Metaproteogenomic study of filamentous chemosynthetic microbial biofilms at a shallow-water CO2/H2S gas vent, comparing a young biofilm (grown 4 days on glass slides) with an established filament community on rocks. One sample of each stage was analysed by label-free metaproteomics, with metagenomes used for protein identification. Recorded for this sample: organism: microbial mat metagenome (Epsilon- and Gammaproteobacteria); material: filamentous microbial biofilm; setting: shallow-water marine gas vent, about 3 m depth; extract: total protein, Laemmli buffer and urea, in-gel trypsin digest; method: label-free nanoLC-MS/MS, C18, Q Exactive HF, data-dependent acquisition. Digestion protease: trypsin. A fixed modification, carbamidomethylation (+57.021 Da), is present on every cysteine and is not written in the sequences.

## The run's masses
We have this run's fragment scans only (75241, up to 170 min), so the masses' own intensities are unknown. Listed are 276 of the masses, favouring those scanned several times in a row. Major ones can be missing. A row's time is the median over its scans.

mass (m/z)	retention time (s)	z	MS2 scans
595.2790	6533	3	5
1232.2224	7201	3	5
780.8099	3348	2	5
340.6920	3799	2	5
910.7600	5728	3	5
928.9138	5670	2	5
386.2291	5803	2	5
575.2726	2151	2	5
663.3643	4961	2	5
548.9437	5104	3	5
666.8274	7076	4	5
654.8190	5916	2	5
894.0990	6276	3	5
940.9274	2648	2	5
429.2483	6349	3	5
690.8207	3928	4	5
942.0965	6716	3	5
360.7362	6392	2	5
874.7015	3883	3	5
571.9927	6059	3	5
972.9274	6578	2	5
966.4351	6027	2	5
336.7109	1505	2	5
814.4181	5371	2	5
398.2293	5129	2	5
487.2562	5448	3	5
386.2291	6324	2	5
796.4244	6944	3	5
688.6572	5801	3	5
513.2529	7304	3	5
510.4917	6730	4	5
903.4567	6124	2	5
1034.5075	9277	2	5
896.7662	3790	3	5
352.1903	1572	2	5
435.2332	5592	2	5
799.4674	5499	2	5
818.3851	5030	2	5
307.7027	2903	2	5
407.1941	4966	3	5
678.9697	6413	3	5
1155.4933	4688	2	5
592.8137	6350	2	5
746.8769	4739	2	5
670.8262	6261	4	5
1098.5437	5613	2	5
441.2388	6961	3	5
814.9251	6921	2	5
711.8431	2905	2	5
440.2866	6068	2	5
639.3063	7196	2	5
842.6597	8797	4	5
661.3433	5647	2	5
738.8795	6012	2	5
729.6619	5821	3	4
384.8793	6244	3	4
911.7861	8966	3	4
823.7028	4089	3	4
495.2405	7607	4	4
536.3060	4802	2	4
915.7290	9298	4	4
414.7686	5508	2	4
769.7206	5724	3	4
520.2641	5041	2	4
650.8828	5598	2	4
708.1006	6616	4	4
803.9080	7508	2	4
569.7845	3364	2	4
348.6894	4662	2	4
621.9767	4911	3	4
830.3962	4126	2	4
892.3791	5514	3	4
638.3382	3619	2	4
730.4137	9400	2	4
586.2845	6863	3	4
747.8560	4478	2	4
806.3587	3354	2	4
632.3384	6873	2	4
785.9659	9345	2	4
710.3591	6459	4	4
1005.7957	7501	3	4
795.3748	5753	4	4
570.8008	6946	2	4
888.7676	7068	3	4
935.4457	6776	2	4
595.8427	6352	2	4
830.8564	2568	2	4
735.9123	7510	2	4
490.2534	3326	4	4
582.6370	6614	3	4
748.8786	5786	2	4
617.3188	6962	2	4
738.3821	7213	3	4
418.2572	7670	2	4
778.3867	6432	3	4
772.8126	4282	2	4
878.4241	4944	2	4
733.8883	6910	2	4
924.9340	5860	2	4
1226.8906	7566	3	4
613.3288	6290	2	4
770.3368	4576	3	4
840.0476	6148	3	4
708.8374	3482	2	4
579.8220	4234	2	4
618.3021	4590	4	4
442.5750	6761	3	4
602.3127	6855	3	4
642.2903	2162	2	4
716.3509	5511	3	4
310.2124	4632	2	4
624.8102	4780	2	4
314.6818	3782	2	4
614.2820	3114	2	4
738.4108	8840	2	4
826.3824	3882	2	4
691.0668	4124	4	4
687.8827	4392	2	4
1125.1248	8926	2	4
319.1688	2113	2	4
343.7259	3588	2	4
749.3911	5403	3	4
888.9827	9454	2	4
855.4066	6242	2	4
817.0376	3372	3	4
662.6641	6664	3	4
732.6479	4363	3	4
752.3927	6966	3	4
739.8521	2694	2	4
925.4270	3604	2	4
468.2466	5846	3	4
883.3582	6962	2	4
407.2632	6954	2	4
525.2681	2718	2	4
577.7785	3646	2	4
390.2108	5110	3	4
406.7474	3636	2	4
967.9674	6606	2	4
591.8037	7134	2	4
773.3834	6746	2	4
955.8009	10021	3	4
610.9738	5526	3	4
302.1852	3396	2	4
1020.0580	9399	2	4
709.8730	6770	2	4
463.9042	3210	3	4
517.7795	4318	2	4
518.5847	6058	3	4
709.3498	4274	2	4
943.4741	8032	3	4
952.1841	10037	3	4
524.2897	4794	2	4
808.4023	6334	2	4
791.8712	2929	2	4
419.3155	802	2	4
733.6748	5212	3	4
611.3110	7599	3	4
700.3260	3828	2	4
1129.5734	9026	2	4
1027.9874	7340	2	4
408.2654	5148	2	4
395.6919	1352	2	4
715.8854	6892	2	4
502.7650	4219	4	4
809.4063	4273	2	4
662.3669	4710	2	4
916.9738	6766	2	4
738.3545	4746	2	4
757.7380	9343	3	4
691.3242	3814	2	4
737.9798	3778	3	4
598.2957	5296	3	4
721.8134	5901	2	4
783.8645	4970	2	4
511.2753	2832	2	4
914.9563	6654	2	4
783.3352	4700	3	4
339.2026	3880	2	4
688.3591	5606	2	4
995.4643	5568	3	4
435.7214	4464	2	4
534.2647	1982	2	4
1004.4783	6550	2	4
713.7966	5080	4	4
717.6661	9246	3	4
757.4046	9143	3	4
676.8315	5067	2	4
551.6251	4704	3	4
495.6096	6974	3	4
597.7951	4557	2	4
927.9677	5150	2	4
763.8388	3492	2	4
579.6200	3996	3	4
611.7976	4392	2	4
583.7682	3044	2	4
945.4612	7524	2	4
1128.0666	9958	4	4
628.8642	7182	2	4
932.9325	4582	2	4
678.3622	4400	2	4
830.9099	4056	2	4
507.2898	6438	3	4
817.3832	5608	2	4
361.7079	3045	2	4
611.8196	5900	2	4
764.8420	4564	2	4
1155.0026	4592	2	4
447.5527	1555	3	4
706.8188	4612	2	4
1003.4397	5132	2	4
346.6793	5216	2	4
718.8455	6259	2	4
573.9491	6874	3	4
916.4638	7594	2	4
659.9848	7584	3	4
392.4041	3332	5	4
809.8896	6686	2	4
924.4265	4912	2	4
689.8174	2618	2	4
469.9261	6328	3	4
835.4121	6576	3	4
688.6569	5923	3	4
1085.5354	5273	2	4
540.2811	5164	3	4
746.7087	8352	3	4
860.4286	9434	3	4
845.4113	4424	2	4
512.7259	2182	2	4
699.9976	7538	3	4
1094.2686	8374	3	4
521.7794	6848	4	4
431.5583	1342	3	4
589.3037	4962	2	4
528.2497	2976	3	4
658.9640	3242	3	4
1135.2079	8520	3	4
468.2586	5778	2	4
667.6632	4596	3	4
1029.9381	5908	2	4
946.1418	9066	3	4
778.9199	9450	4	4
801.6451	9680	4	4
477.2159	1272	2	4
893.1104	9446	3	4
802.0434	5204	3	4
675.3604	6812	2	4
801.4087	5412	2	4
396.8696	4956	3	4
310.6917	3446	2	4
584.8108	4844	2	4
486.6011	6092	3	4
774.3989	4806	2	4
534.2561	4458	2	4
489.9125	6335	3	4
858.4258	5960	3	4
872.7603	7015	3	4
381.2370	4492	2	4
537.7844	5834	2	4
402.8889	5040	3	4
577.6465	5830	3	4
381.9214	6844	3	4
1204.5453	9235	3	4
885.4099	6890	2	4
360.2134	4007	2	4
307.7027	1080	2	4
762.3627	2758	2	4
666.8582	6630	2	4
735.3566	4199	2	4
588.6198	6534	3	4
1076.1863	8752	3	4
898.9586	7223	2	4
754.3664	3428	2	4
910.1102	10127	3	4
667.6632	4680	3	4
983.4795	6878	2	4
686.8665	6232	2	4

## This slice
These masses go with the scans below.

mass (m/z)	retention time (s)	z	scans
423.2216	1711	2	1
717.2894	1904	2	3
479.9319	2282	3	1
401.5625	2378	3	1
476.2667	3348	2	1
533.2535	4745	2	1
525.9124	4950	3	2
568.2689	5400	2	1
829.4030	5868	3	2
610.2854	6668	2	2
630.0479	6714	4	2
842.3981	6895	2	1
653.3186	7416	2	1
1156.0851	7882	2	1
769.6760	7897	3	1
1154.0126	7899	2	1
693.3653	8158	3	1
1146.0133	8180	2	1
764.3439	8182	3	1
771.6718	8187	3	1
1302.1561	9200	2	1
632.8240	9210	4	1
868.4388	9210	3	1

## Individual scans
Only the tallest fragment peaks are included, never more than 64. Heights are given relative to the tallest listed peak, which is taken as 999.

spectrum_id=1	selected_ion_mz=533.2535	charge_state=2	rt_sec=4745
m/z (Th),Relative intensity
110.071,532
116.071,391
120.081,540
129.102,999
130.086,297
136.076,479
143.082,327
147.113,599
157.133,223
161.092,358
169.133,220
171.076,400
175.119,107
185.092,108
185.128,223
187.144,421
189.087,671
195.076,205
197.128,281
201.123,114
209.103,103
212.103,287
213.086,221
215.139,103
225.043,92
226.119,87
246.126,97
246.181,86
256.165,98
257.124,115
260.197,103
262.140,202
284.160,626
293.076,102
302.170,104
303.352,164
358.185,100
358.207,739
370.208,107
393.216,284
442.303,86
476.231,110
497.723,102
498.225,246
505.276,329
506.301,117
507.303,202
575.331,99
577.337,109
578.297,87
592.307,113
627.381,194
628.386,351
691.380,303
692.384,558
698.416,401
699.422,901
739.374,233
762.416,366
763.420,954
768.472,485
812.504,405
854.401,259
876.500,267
Fragment ions: imm(F) 120.081; y1-H2O 129.102; y1-NH3 130.086; y1 147.113; b2-NH3 195.076; b2 212.103; y3 358.207; y8^2 476.231; y4 505.276; y5 592.307; y6 739.374; y7 854.401
Best match: NPDFSFPNK
Chance of being right: 98%

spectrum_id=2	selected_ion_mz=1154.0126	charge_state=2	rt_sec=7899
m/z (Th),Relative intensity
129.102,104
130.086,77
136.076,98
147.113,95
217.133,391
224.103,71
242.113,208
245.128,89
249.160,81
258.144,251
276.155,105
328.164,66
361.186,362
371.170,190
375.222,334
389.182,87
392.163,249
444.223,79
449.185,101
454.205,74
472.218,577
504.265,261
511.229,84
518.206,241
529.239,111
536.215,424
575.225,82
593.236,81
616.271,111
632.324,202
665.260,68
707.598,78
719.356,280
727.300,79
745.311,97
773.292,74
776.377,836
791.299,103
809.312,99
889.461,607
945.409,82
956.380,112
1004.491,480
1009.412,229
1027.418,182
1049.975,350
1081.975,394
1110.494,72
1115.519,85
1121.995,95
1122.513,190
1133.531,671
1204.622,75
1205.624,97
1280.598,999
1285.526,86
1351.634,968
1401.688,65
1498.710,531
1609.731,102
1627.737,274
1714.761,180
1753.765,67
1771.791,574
Fragment ions: y1-H2O 129.102; y1-NH3 130.086; y1 147.113; int PF-CO 217.133; b3-H2O 224.103; b3 242.113; int PF 245.128; y2-H2O 258.144; y2 276.155; a4 361.186; b4-H2O 371.170; y3 375.222; b4 389.182; int PFM(+15.99) 392.163; int GPFM(+15.99) 449.185; b5-CH4SO 472.218; y4 504.265; b5-H2O 518.206; b6-CH4SO 529.239; b5 536.215; b6-H2O 575.225; b6 593.236; b7-CH4SO 616.271; y5 632.324; int PFM(+15.99)GSE 665.260; y6 719.356; b8-CH4SO 745.311; y7 776.377; b8-H2O 791.299; b8 809.312; y8 889.461; b9 956.380; y9 1004.491; b10-H2O 1009.412; b10 1027.418; y19-CH4SO^2 1049.975; y19^2 1081.975; y20^2 1110.494; y10-H2O 1115.519; y10 1133.531; y11 1280.598; b12-H2O 1285.526; y12 1351.634; y13 1498.710; y14-H2O 1609.731; y14 1627.737; y16 1771.791
Best match: SGPFM(+15.99)GSEFAFEDLGSQEVEK
Chance of being right: 99%

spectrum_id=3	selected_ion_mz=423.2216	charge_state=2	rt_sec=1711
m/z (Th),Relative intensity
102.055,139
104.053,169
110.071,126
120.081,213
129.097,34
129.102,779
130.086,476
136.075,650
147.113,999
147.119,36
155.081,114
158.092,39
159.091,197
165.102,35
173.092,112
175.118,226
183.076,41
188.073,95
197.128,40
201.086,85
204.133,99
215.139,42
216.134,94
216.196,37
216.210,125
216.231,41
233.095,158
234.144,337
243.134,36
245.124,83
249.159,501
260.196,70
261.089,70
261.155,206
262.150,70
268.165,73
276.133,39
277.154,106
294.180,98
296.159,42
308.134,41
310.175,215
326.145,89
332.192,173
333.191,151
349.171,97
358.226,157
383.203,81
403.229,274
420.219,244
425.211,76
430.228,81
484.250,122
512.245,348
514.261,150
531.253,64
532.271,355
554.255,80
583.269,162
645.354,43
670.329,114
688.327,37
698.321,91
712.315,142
Fragment ions: a1 102.055; y1-H2O 129.102; y1-NH3 130.086; y1 147.113; a2 173.092; b2-H2O 183.076; b2 201.086; y2 204.133; y3 261.155; b3-H2O 296.159; y4 332.192; y5 403.229; y6-H2O 514.261; y6 532.271; y7 645.354
Best match: EAIEAAGGK
Chance of being right: 99%

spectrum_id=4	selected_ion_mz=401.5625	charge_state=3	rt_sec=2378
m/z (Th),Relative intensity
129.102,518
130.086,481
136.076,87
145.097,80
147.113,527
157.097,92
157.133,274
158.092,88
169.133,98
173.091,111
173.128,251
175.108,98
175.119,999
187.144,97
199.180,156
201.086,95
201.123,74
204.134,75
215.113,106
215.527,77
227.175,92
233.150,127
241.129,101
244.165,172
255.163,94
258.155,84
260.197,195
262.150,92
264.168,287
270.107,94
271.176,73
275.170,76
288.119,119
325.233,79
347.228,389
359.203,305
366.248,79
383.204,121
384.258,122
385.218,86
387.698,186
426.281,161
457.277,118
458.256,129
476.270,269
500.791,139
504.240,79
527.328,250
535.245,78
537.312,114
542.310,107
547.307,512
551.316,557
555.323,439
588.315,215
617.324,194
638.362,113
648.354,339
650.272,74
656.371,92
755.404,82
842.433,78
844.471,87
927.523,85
Fragment ions: nothing assigned
Best match: no confident match

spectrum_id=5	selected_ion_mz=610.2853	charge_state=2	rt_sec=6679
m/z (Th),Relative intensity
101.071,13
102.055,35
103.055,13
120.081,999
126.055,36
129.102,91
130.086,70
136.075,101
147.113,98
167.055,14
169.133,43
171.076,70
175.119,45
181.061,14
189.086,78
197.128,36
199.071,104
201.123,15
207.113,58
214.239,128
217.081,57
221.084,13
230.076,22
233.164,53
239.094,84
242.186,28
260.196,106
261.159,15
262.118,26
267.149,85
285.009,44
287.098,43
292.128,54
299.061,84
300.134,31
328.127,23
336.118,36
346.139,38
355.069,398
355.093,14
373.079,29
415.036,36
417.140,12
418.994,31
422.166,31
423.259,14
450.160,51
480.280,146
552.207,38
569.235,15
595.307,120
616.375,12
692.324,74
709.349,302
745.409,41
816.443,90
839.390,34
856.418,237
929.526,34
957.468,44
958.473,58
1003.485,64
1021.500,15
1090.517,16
Fragment ions: a1 102.055; imm(F) 120.081; y1-H2O 129.102; y1-NH3 130.086; imm(Y) 136.075; y1 147.113; a2 189.086; b2-H2O 199.071; b2 217.081; int ND 230.076; y2-H2O 242.186; y2 260.196; int FN 262.118; int NDG 287.098; int DGY 336.118; b3-H2O 346.139; y3 423.259; int NDGY 450.160; y4 480.280; y5 595.307; y6-NH3 692.324; y6 709.349; y7-NH3 839.390; y7 856.418; y8 1003.485; y9 1090.517
Best match: ESFFNDGYLK
Chance of being right: 99%

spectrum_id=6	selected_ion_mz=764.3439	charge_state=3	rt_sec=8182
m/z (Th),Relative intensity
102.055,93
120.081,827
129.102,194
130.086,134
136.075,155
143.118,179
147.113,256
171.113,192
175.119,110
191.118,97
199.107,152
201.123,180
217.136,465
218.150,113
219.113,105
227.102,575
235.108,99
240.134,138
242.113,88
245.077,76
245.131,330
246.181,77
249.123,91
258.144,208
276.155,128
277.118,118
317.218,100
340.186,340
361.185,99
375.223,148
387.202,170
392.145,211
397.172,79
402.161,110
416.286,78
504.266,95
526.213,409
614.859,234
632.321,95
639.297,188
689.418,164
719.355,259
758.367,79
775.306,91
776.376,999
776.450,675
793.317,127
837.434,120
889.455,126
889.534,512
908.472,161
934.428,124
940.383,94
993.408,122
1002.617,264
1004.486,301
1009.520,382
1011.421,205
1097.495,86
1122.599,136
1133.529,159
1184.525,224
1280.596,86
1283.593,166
Against scan 2, the neutral mass is about 16.00 Da lighter. The peaks in common include scan 2's y4, y5, y6, y7, y8, y9, y10 and y11. Moved by the same mass: that scan's b8 to 793.317, b9 to 940.383, b10 to 1011.421.
Fragment ions: imm(E) 102.055; imm(F) 120.081; y1-H2O 129.102; y1-NH3 130.086; y1 147.113; b3 242.113; y2-H2O 258.144; y2 276.155; y3 375.223; int FED 392.145; int GSQE 402.161; y4 504.266; y5 632.321; y6 719.355; y7-H2O 758.367; b8-H2O 775.306; y7 776.376; b8 793.317; y8 889.455; b9 940.383; b10-H2O 993.408; y9 1004.486; b10 1011.421; y10 1133.529; y11 1280.596
Best match: SGPFMGSEFAFEDLGSQEVEK
Chance of being right: 99%

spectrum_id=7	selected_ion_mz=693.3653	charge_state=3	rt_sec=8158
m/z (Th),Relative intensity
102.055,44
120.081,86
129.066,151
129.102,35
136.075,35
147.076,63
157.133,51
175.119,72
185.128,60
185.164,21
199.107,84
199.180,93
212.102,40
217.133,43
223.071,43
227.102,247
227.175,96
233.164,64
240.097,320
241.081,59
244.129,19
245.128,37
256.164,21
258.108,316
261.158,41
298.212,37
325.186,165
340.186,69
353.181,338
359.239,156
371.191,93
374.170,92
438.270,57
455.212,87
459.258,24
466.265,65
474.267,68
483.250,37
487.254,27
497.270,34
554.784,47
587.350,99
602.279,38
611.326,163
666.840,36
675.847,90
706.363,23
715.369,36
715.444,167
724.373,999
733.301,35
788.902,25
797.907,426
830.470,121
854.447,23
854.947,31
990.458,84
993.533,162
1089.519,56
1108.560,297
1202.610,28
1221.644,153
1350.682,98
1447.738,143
Fragment ions: a1 102.055; imm(F) 120.081; imm(Y) 136.075; int AI-CO 157.133; y1 175.119; int AI 185.128; int PE-CO 199.107; int II-CO 199.180; int FP-CO 217.133; int PE 227.102; int II 227.175; int IF-CO 233.164; b2-H2O 240.097; b2-NH3 241.081; int DK 244.129; int FP 245.128; b2 258.108; int IF 261.158; int PEI 340.186; b3-H2O 353.181; y3 359.239; b3 371.191; int FPE 374.170; int PEID 455.212; b4-H2O 466.265; y4 474.267; int IFPE 487.254; y8^2 497.270; y9^2 554.784; y5 587.350; y10^2 611.326; y11-H2O^2 666.840; y11^2 675.847; y12-H2O^2 715.369; y6 715.444; y12^2 724.373; int PEIDYD 733.301; y13-H2O^2 788.902; y13^2 797.907; y7 830.470; y14^2 854.447; y14^2 13C 854.947; y8 993.533; y9 1108.560; y10 1221.644; y11 1350.682; y12 1447.738
Best match: EQIIFPEIDYDKIDAIR
Chance of being right: 50%
Runners-up: EQIIFPEIDYDKIDALR (50%)
Mass alone cannot separate the I and L versions.

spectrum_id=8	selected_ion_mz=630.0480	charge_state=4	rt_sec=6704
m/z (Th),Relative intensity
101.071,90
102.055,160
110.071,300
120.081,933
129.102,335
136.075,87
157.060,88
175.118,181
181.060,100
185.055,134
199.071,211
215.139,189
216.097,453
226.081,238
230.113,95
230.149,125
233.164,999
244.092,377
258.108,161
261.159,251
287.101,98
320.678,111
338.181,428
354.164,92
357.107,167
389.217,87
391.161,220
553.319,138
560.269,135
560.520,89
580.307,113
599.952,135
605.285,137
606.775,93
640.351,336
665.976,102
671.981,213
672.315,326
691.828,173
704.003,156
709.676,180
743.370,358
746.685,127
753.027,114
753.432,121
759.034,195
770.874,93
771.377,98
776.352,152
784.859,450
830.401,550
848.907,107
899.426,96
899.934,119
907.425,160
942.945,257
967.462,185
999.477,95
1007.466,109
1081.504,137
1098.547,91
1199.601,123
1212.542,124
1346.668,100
Fragment ions: imm(E) 102.055; imm(H) 110.071; imm(F) 120.081; imm(Y) 136.075; y1 175.118; int LT 215.139; a2 216.097; b2-H2O 226.081; int TK 230.149; int FL-CO 233.164; b2 244.092; int FL 261.159; y2 338.181; b3 391.161; y4 580.307; y15^3 599.952; b5 605.285; y9^2 606.775; y17^3 671.981; y17^3 13C 672.315; y11^2 691.828; y18^3 709.676; y5 743.370; y13-NH3^2 776.352; y13^2 784.859; y6 830.401; y14^2 848.907; y15^2 899.426; y15^2 13C 899.934; y7 967.462; y17^2 1007.466; y8 1081.504; y9 1212.542
Best match: NEFLTDTKGEGIMNHSYLEYR
Chance of being right: 99%

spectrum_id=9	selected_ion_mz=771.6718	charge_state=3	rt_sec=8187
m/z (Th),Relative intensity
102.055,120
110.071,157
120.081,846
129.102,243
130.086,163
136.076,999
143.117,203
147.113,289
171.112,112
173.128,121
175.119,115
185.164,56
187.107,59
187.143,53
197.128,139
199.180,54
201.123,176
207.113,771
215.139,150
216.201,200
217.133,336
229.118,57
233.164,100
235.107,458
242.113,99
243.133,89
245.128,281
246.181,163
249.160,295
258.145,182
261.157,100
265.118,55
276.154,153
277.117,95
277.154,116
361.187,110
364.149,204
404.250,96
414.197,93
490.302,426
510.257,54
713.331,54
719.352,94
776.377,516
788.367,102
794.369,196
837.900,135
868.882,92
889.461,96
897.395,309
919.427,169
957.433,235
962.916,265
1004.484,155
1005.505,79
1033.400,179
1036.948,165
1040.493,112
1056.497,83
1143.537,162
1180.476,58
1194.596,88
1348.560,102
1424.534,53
Relative to scan 6, this peptide measures about 21.98 Da heavier. Shared peaks include that scan's b3, y1, y2, y6, y7, y8 and y9. Moved by the same mass: that scan's b10 to 1033.400.
Fragment ions: imm(E) 102.055; imm(F) 120.081; y1-H2O 129.102; y1-NH3 130.086; y1 147.113; b3 242.113; y2-H2O 258.145; y2 276.154; y6 719.352; y7 776.377; y15^2 868.882; y8 889.461; y16^2 897.395; y17^2 962.916; y9 1004.484; b10 1033.400; b11 1180.476; b13 1424.534
Best match: SGPFMGSEFAFEDLGSQEVEK with a sodium ion in place of a proton (+21.982 Da); the site is not settled
Chance of being right: 90%

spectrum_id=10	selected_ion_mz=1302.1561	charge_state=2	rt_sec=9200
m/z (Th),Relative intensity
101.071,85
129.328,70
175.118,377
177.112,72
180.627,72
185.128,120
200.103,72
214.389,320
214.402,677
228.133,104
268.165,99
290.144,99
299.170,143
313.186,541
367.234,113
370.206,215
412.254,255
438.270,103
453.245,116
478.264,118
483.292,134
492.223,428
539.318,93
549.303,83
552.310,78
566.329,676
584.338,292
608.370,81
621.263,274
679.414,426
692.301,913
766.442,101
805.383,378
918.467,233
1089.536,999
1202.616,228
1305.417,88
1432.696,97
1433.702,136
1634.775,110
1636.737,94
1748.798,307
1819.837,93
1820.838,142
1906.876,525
Fragment ions: imm(Q) 101.071; y1 175.118; b2 185.128; int AQ 200.103; int QV 228.133; y2 290.144; int AQV 299.170; b3 313.186; int AQVA 370.206; b4 412.254; b5 483.292; y4 492.223; b6-H2O 566.329; b6 584.338; y5 621.263; b7-H2O 679.414; y6 692.301; b8-H2O 766.442; y7 805.383; y8 918.467; y10 1089.536; y11 1202.616; y13 1432.696; y13 13C 1433.702; y15 1634.775; y16 1748.798; y17 1819.837; y17 13C 1820.838; y18 1906.876
Best match: IAQVATISANSDETIGNLIAEAMDR
Chance of being right: 99%

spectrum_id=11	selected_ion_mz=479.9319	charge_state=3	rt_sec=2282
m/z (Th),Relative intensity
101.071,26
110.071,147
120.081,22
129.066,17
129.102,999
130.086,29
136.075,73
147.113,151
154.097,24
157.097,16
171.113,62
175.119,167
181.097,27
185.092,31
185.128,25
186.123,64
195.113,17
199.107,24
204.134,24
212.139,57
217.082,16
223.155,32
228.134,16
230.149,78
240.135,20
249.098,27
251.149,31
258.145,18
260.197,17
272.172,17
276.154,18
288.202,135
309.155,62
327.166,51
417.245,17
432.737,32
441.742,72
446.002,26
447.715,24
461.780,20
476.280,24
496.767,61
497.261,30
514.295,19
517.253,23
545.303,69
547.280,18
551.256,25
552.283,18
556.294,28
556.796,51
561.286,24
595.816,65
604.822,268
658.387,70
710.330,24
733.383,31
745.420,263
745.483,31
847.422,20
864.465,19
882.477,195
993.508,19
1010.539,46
Fragment ions: imm(Q) 101.071; imm(H) 110.071; int PT-CO 171.113; y1 175.119; int PT-H2O 181.097; int PT 199.107; b2-H2O 212.139; b2 230.149; y2 288.202; int PTQ-H2O 309.155; int PTQ 327.166; y3 417.245; y7-H2O^2 432.737; y7^2 441.742; y8-H2O^2 496.767; y8-NH3^2 497.261; y4 545.303; int PTQHS 551.256; y9^2 556.294; y10-H2O^2 595.816; y10^2 604.822; y5 658.387; y6 745.420; y7-H2O 864.465; y7 882.477; y8-NH3 993.508; y8 1010.539
Best match: TKPTQHSIQELR
Chance of being right: 98%

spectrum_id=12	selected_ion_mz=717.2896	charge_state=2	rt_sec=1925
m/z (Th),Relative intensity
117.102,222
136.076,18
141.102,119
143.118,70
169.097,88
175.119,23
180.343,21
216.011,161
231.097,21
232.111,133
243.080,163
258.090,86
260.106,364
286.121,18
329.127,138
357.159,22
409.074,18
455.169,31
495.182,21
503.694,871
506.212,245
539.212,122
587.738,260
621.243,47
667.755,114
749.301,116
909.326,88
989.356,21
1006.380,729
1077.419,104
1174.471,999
Fragment ions: int PA-CO 141.102; int PA 169.097; y1 175.119; a2 232.111; int CP 258.090; b2 260.106; int CPA 329.127; b3 357.159; y7^2 455.169; y8-NH3^2 495.182; y8^2 503.694; y4 506.212; y9^2 539.212; y10^2 587.738; y5 621.243; y11^2 667.755; y6 749.301; y7 909.326; y8-NH3 989.356; y8 1006.380; y9 1077.419; y10 1174.471
Best match: VCPAPCQDGCNR
Chance of being right: 99%

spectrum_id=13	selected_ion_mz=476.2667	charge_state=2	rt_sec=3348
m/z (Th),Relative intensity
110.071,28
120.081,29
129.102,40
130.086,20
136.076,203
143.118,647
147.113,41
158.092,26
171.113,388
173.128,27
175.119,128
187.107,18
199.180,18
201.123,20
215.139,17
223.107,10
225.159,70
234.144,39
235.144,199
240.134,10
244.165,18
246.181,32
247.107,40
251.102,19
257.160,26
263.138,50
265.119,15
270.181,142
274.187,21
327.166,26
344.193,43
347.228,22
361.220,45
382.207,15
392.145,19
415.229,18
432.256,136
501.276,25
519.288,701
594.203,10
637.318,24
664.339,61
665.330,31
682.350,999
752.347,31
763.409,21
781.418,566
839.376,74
Fragment ions: imm(Y) 136.076; a2 143.118; y1-NH3 158.092; b2 171.113; y1 175.119; int SV 187.107; int YS-CO 223.107; int VY-CO 235.144; int YS 251.102; y2-NH3 257.160; int VY 263.138; b3 270.181; y2 274.187; y3-NH3 344.193; y3 361.220; y7-H2O^2 382.207; b4-H2O 415.229; y4 432.256; y5-H2O 501.276; y5 519.288; y6-H2O 664.339; y6-NH3 665.330; y6 682.350; y7-H2O 763.409; y7 781.418
Best match: GIVYSASVR
Chance of being right: 99%

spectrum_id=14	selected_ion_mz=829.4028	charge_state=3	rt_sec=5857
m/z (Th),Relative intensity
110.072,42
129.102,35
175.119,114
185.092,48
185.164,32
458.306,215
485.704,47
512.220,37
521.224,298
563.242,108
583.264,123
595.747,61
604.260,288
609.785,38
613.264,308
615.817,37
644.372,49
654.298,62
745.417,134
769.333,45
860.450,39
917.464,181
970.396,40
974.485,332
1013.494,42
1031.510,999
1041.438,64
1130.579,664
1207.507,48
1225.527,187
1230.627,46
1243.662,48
Fragment ions: imm(H) 110.072; y1 175.119; y4 458.306; b9^2 485.704; b10-H2O^2 512.220; b10^2 521.224; b12-H2O^2 613.264; y6 644.372; y7 745.417; y8 860.450; y9 917.464; b9 970.396; y10 974.485; y11-H2O 1013.494; y11 1031.510; b10 1041.438; y12 1130.579; b12-H2O 1225.527; y13 1243.662
Best match: M(+15.99)SHNIADANATTIVGGGDTADVALR
Chance of being right: 99%

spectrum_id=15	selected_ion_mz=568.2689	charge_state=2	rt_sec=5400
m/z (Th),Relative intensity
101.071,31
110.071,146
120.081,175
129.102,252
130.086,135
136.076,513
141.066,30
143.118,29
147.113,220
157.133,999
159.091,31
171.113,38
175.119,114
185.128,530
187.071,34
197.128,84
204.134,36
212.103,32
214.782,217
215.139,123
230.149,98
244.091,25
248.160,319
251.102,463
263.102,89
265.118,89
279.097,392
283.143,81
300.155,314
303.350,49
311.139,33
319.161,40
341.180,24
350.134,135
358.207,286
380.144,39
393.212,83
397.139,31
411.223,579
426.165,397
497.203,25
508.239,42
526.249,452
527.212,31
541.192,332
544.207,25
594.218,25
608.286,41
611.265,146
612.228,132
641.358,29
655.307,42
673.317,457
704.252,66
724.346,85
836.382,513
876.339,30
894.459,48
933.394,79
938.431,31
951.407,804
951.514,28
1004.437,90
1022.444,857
Fragment ions: imm(F) 120.081; y1-H2O 129.102; y1-NH3 130.086; imm(Y) 136.076; y1 147.113; a2 157.133; b2 185.128; int AD 187.071; y2-H2O 230.149; y2 248.160; int DY-CO 251.102; int FD 263.102; int YT 265.118; int DY 279.097; int YF-CO 283.143; b3 300.155; int YF 311.139; int ADY 350.134; int DYT 380.144; y3-H2O 393.212; y3 411.223; int DYF 426.165; int ADYF 497.203; y4-H2O 508.239; y4 526.249; int FDYT 527.212; int DYFD 541.192; y5-H2O 655.307; y5 673.317; y6 836.382; y7-H2O 933.394; y7 951.407; y8-H2O 1004.437; y8 1022.444
Best match: IADYFDYTK
Chance of being right: 99%

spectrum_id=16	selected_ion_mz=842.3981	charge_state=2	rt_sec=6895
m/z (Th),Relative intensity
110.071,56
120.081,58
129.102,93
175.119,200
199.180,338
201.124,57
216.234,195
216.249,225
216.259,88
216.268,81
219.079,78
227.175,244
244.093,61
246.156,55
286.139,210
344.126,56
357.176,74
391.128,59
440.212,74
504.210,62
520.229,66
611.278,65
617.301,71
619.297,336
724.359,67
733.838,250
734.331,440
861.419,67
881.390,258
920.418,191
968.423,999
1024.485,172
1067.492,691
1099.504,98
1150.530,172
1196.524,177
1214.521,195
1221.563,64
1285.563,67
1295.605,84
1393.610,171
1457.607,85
Fragment ions: imm(F) 120.081; y1 175.119; a2 199.180; int AM(+15.99) 219.079; b2 227.175; int GDA 244.093; y2 246.156; int LGD 286.139; int LGDA 357.176; int GDAM(+15.99) 391.128; y4 520.229; b6 617.301; y5 619.297; y7 881.390; y8 968.423; y9 1067.492; y10-CH4SO 1150.530; y10-H2O 1196.524; y10 1214.521; y11-CH4SO 1221.563; y11 1285.563; y13-CH4SO 1393.610; y13 1457.607
Best match: LLGDAM(+15.99)VSFDVNCAR
Chance of being right: 99%

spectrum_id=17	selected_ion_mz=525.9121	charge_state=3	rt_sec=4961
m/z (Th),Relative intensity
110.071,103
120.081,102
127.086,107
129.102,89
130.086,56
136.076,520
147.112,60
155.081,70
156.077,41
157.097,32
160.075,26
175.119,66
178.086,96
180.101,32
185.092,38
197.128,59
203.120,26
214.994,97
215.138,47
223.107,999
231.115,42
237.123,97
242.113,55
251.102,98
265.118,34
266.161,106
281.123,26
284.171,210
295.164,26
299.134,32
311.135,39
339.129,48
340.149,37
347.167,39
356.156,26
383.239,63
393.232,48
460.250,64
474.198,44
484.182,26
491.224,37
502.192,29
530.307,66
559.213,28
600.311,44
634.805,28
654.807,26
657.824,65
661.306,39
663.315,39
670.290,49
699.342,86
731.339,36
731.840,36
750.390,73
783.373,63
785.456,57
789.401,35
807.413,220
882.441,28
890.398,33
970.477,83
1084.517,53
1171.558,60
Fragment ions: imm(H) 110.071; imm(F) 120.081; int GP-CO 127.086; y1-H2O 129.102; y1-NH3 130.086; imm(Y) 136.076; y1 147.112; int GP 155.081; int PS-CO 157.097; int PS 185.092; a2 223.107; int GPS 242.113; b2 251.102; y2-H2O 266.161; int PSN-H2O 281.123; y2 284.171; int PSN 299.134; int GPSN 356.156; y3 383.239; b5-H2O 474.198; y4 530.307; y11^2 634.805; y12-NH3^2 654.807; y12^2 663.315; y6 750.390; y7 807.413; y8 970.477; y9 1084.517; y10 1171.558
Best match: SYGPSNYGGYFVHK
Chance of being right: 99%

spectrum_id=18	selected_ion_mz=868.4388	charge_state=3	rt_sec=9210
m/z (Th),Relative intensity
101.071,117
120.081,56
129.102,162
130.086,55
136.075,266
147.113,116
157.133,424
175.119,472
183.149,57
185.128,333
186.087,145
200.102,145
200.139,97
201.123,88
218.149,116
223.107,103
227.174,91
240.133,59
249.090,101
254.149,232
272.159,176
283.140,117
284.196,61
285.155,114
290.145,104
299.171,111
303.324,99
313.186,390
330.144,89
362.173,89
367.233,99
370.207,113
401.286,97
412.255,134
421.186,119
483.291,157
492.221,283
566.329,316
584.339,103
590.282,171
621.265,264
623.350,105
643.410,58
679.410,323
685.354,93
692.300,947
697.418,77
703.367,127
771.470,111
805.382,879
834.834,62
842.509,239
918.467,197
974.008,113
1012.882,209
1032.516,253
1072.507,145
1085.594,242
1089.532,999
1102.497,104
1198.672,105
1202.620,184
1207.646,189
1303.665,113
Same neutral mass as scan 10, at another charge and at about the same time. Recurring here: scan 10's y2, y4, y5, y6, y7, y8, y10 and y11.
Fragment ions: imm(Q) 101.071; a2 157.133; y1 175.119; b2 185.128; int AN 186.087; int AQ 200.102; int IS 201.123; int LI 227.174; int VAT-H2O 254.149; int VAT 272.159; int IGN 285.155; y2 290.145; int AQV 299.171; b3 313.186; int AQVA 370.207; b4 412.255; y3 421.186; b5 483.291; y4 492.221; b6-H2O 566.329; b6 584.339; y5 621.265; b7-H2O 679.410; y6 692.300; b7 697.418; y7 805.382; y8 918.467; y9 1032.516; y10-NH3 1072.507; y10 1089.532; y11 1202.620; y12 1303.665
Best match: IAQVATISANSDETIGNLIAEAMDR
Chance of being right: 99%

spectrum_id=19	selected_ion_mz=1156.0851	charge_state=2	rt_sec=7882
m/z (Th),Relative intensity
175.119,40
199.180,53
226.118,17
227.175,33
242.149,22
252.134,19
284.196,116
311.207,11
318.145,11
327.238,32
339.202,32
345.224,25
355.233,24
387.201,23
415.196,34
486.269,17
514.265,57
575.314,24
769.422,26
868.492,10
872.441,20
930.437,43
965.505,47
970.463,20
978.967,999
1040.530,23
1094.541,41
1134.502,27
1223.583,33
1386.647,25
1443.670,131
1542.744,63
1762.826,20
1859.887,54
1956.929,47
Fragment ions: y1 175.119; a2 199.180; int GAP 226.118; b2 227.175; int IGA 242.149; int PPG 252.134; b3 284.196; int PGY 318.145; a4 327.238; int IGAP 339.202; y3 345.224; b4 355.233; int PPGY 415.196; int PPGYV 514.265; y5 575.314; b8 769.422; b9 868.492; y17^2 930.437; y9 965.505; y18-NH3^2 970.463; y18^2 978.967; y10 1094.541; y11 1223.583; y12 1386.647; y13 1443.670; y14 1542.744; y16 1762.826; y17 1859.887; y18 1956.929
Best match: LIGAPPGYVGYEEGGYLTEAVR
Chance of being right: 99%

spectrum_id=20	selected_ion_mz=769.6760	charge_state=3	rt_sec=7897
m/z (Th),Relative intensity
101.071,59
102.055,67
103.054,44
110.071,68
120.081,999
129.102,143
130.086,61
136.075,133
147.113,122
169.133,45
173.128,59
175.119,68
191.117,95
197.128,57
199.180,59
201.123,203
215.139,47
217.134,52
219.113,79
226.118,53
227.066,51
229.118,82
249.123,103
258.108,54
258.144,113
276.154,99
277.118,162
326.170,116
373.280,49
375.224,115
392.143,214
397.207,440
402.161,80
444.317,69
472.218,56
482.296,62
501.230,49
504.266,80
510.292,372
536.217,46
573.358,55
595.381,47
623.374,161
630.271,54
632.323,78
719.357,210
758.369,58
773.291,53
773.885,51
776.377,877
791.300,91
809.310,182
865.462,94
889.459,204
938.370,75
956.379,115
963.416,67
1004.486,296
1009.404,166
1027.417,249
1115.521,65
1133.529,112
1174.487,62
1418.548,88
The same neutral mass as scan 2, at another charge and at about the same time. The peaks in common include scan 2's y3, y4, y5, y6, y7, y8, y9 and y10.
Fragment ions: imm(Q) 101.071; imm(E) 102.055; imm(F) 120.081; y1-H2O 129.102; y1-NH3 130.086; y1 147.113; int FA-CO 191.117; int DL-CO 201.123; int FA 219.113; int DL 229.118; int EF-CO 249.123; int QE 258.108; y2-H2O 258.144; y2 276.154; int EF 277.118; y3 375.224; int FED 392.143; int GSQE 402.161; b5-CH4SO 472.218; y4 504.266; b5 536.217; y5 632.323; y6 719.357; y7-H2O 758.369; y7 776.377; b8-H2O 791.300; b8 809.310; y8 889.459; b9-H2O 938.370; b9 956.379; b10-CH4SO 963.416; y9 1004.486; b10-H2O 1009.404; b10 1027.417; y10-H2O 1115.521; y10 1133.529; b11 1174.487; b13 1418.548
Best match: SGPFM(+15.99)GSEFAFEDLGSQEVEK
Chance of being right: 99%

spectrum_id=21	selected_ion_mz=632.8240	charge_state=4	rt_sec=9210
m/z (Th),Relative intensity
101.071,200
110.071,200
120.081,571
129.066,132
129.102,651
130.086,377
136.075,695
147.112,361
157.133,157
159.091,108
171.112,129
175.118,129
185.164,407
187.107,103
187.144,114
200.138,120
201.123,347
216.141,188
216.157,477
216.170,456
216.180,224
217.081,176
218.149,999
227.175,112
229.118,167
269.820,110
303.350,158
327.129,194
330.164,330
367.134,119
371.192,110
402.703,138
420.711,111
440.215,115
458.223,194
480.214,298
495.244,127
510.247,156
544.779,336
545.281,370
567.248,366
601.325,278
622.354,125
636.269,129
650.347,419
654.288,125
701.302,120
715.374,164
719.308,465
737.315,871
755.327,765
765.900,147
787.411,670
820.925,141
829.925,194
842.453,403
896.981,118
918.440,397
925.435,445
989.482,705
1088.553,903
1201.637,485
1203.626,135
Fragment ions: int GA-CO 101.071; imm(H) 110.071; imm(F) 120.081; int GA 129.066; y1-H2O 129.102; y1-NH3 130.086; y1 147.112; int LG 171.112; y2-H2O 200.138; y2-NH3 201.123; int TD 217.081; y2 218.149; int II 227.175; int DI 229.118; int TDI 330.164; b4 367.134; b5 480.214; y9^2 495.244; y10^2 544.779; y10^2 13C 545.281; b6 567.248; y11^2 601.325; b7-H2O 636.269; y6 650.347; b7 654.288; y13^2 715.374; b8-H2O 737.315; b8 755.327; y14^2 765.900; y7 787.411; y16-H2O^2 820.925; y16^2 829.925; y8 918.440; b10 925.435; y9 989.482; y10 1088.553; y11 1201.637
Best match: N(+0.98)GGHLSSTLGATDIIVAMHAVFDAK via the M+2 peak
Chance of being right: 90%

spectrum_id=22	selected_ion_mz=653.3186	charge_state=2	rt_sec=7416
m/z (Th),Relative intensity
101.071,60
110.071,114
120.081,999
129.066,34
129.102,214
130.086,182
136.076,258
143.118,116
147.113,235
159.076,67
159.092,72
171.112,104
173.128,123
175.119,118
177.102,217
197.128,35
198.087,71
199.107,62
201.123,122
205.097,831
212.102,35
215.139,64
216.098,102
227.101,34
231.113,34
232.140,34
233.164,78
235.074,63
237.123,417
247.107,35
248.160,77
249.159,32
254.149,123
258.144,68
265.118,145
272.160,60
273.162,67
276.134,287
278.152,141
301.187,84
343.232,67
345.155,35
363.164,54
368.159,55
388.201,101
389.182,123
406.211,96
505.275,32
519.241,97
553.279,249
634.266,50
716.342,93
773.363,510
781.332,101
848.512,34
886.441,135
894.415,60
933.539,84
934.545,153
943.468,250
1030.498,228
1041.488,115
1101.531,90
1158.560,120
Fragment ions: imm(Q) 101.071; imm(F) 120.081; int GA 129.066; y1-H2O 129.102; y1-NH3 130.086; imm(Y) 136.076; int GL-CO 143.118; y1 147.113; int AS 159.076; int GL 171.112; a2 177.102; int GAS-H2O 198.087; b2 205.097; int GAS 216.098; int SGL 258.144; b3 276.134; y2 278.152; b4-H2O 345.155; b4 363.164; int GYF 368.159; y3-H2O 388.201; y3-NH3 389.182; y3 406.211; y4 553.279; y5 716.342; y6 773.363; y7 886.441; y8 943.468; y9 1030.498; y10 1101.531; y11 1158.560
Best match: FGASGLGYFQMK
Chance of being right: 99%

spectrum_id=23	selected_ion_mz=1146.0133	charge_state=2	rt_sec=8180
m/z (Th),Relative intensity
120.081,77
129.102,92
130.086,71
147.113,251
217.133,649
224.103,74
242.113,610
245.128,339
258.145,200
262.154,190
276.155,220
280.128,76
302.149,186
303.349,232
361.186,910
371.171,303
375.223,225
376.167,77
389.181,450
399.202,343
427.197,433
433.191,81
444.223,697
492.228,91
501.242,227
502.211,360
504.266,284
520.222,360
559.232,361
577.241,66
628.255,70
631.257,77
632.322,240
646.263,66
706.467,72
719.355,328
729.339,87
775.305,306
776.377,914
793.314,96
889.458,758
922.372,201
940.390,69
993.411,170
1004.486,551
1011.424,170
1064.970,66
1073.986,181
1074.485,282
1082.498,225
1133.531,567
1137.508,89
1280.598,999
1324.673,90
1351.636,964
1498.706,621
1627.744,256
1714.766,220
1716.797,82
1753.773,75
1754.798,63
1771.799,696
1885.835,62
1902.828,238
The same neutral mass as scan 6, in a different charge state and at about the same time. The peaks in common include scan 6's y4, y5, y6, y7, y8, y9, y10 and y11.
Fragment ions: imm(F) 120.081; y1-H2O 129.102; y1-NH3 130.086; y1 147.113; int PF-CO 217.133; b3-H2O 224.103; b3 242.113; int PF 245.128; y2-H2O 258.145; y2 276.155; int GPF 302.149; a4 361.186; b4-H2O 371.171; y3 375.223; int PFM 376.167; b4 389.181; int GPFM 433.191; a5 492.228; b5-H2O 502.211; y4 504.266; b5 520.222; b6-H2O 559.232; b6 577.241; y5 632.322; b7-H2O 646.263; y6 719.355; b8-H2O 775.305; y7 776.377; b8 793.314; y8 889.458; b9-H2O 922.372; b9 940.390; b10-H2O 993.411; y9 1004.486; b10 1011.424; y19-H2O^2 1064.970; y19^2 1073.986; y19^2 13C 1074.485; y10 1133.531; y11 1280.598; y12 1351.636; y13 1498.706; y14 1627.744; y15 1714.766; y16-H2O 1753.773; y16 1771.799; y17 1902.828
Best match: SGPFMGSEFAFEDLGSQEVEK
Chance of being right: 99%

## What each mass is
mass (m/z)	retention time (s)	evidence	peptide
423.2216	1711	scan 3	EAIEAAGGK
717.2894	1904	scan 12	VCPAPCQDGCNR
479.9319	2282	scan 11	TKPTQHSIQELR
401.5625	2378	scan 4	no label
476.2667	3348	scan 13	GIVYSASVR
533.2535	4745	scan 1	NPDFSFPNK
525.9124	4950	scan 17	SYGPSNYGGYFVHK
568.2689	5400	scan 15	IADYFDYTK
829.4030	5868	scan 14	M(+15.99)SHNIADANATTIVGGGDTADVALR
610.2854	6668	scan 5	ESFFNDGYLK
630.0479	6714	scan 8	NEFLTDTKGEGIMNHSYLEYR
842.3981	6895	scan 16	LLGDAM(+15.99)VSFDVNCAR
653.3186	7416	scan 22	FGASGLGYFQMK
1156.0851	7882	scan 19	LIGAPPGYVGYEEGGYLTEAVR
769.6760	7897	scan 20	SGPFM(+15.99)GSEFAFEDLGSQEVEK
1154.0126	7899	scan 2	SGPFM(+15.99)GSEFAFEDLGSQEVEK
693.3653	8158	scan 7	EQIIFPEIDYDKIDAIR (I or L uncertain)
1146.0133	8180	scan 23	SGPFMGSEFAFEDLGSQEVEK
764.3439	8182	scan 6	SGPFMGSEFAFEDLGSQEVEK
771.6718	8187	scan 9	SGPFMGSEFAFEDLGSQEVEK, carrying a sodium ion in place of a proton (+21.982 Da) at an undetermined site
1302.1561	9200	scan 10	IAQVATISANSDETIGNLIAEAMDR
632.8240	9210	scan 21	N(+0.98)GGHLSSTLGATDIIVAMHAVFDAK via the M+2 peak
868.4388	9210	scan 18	IAQVATISANSDETIGNLIAEAMDR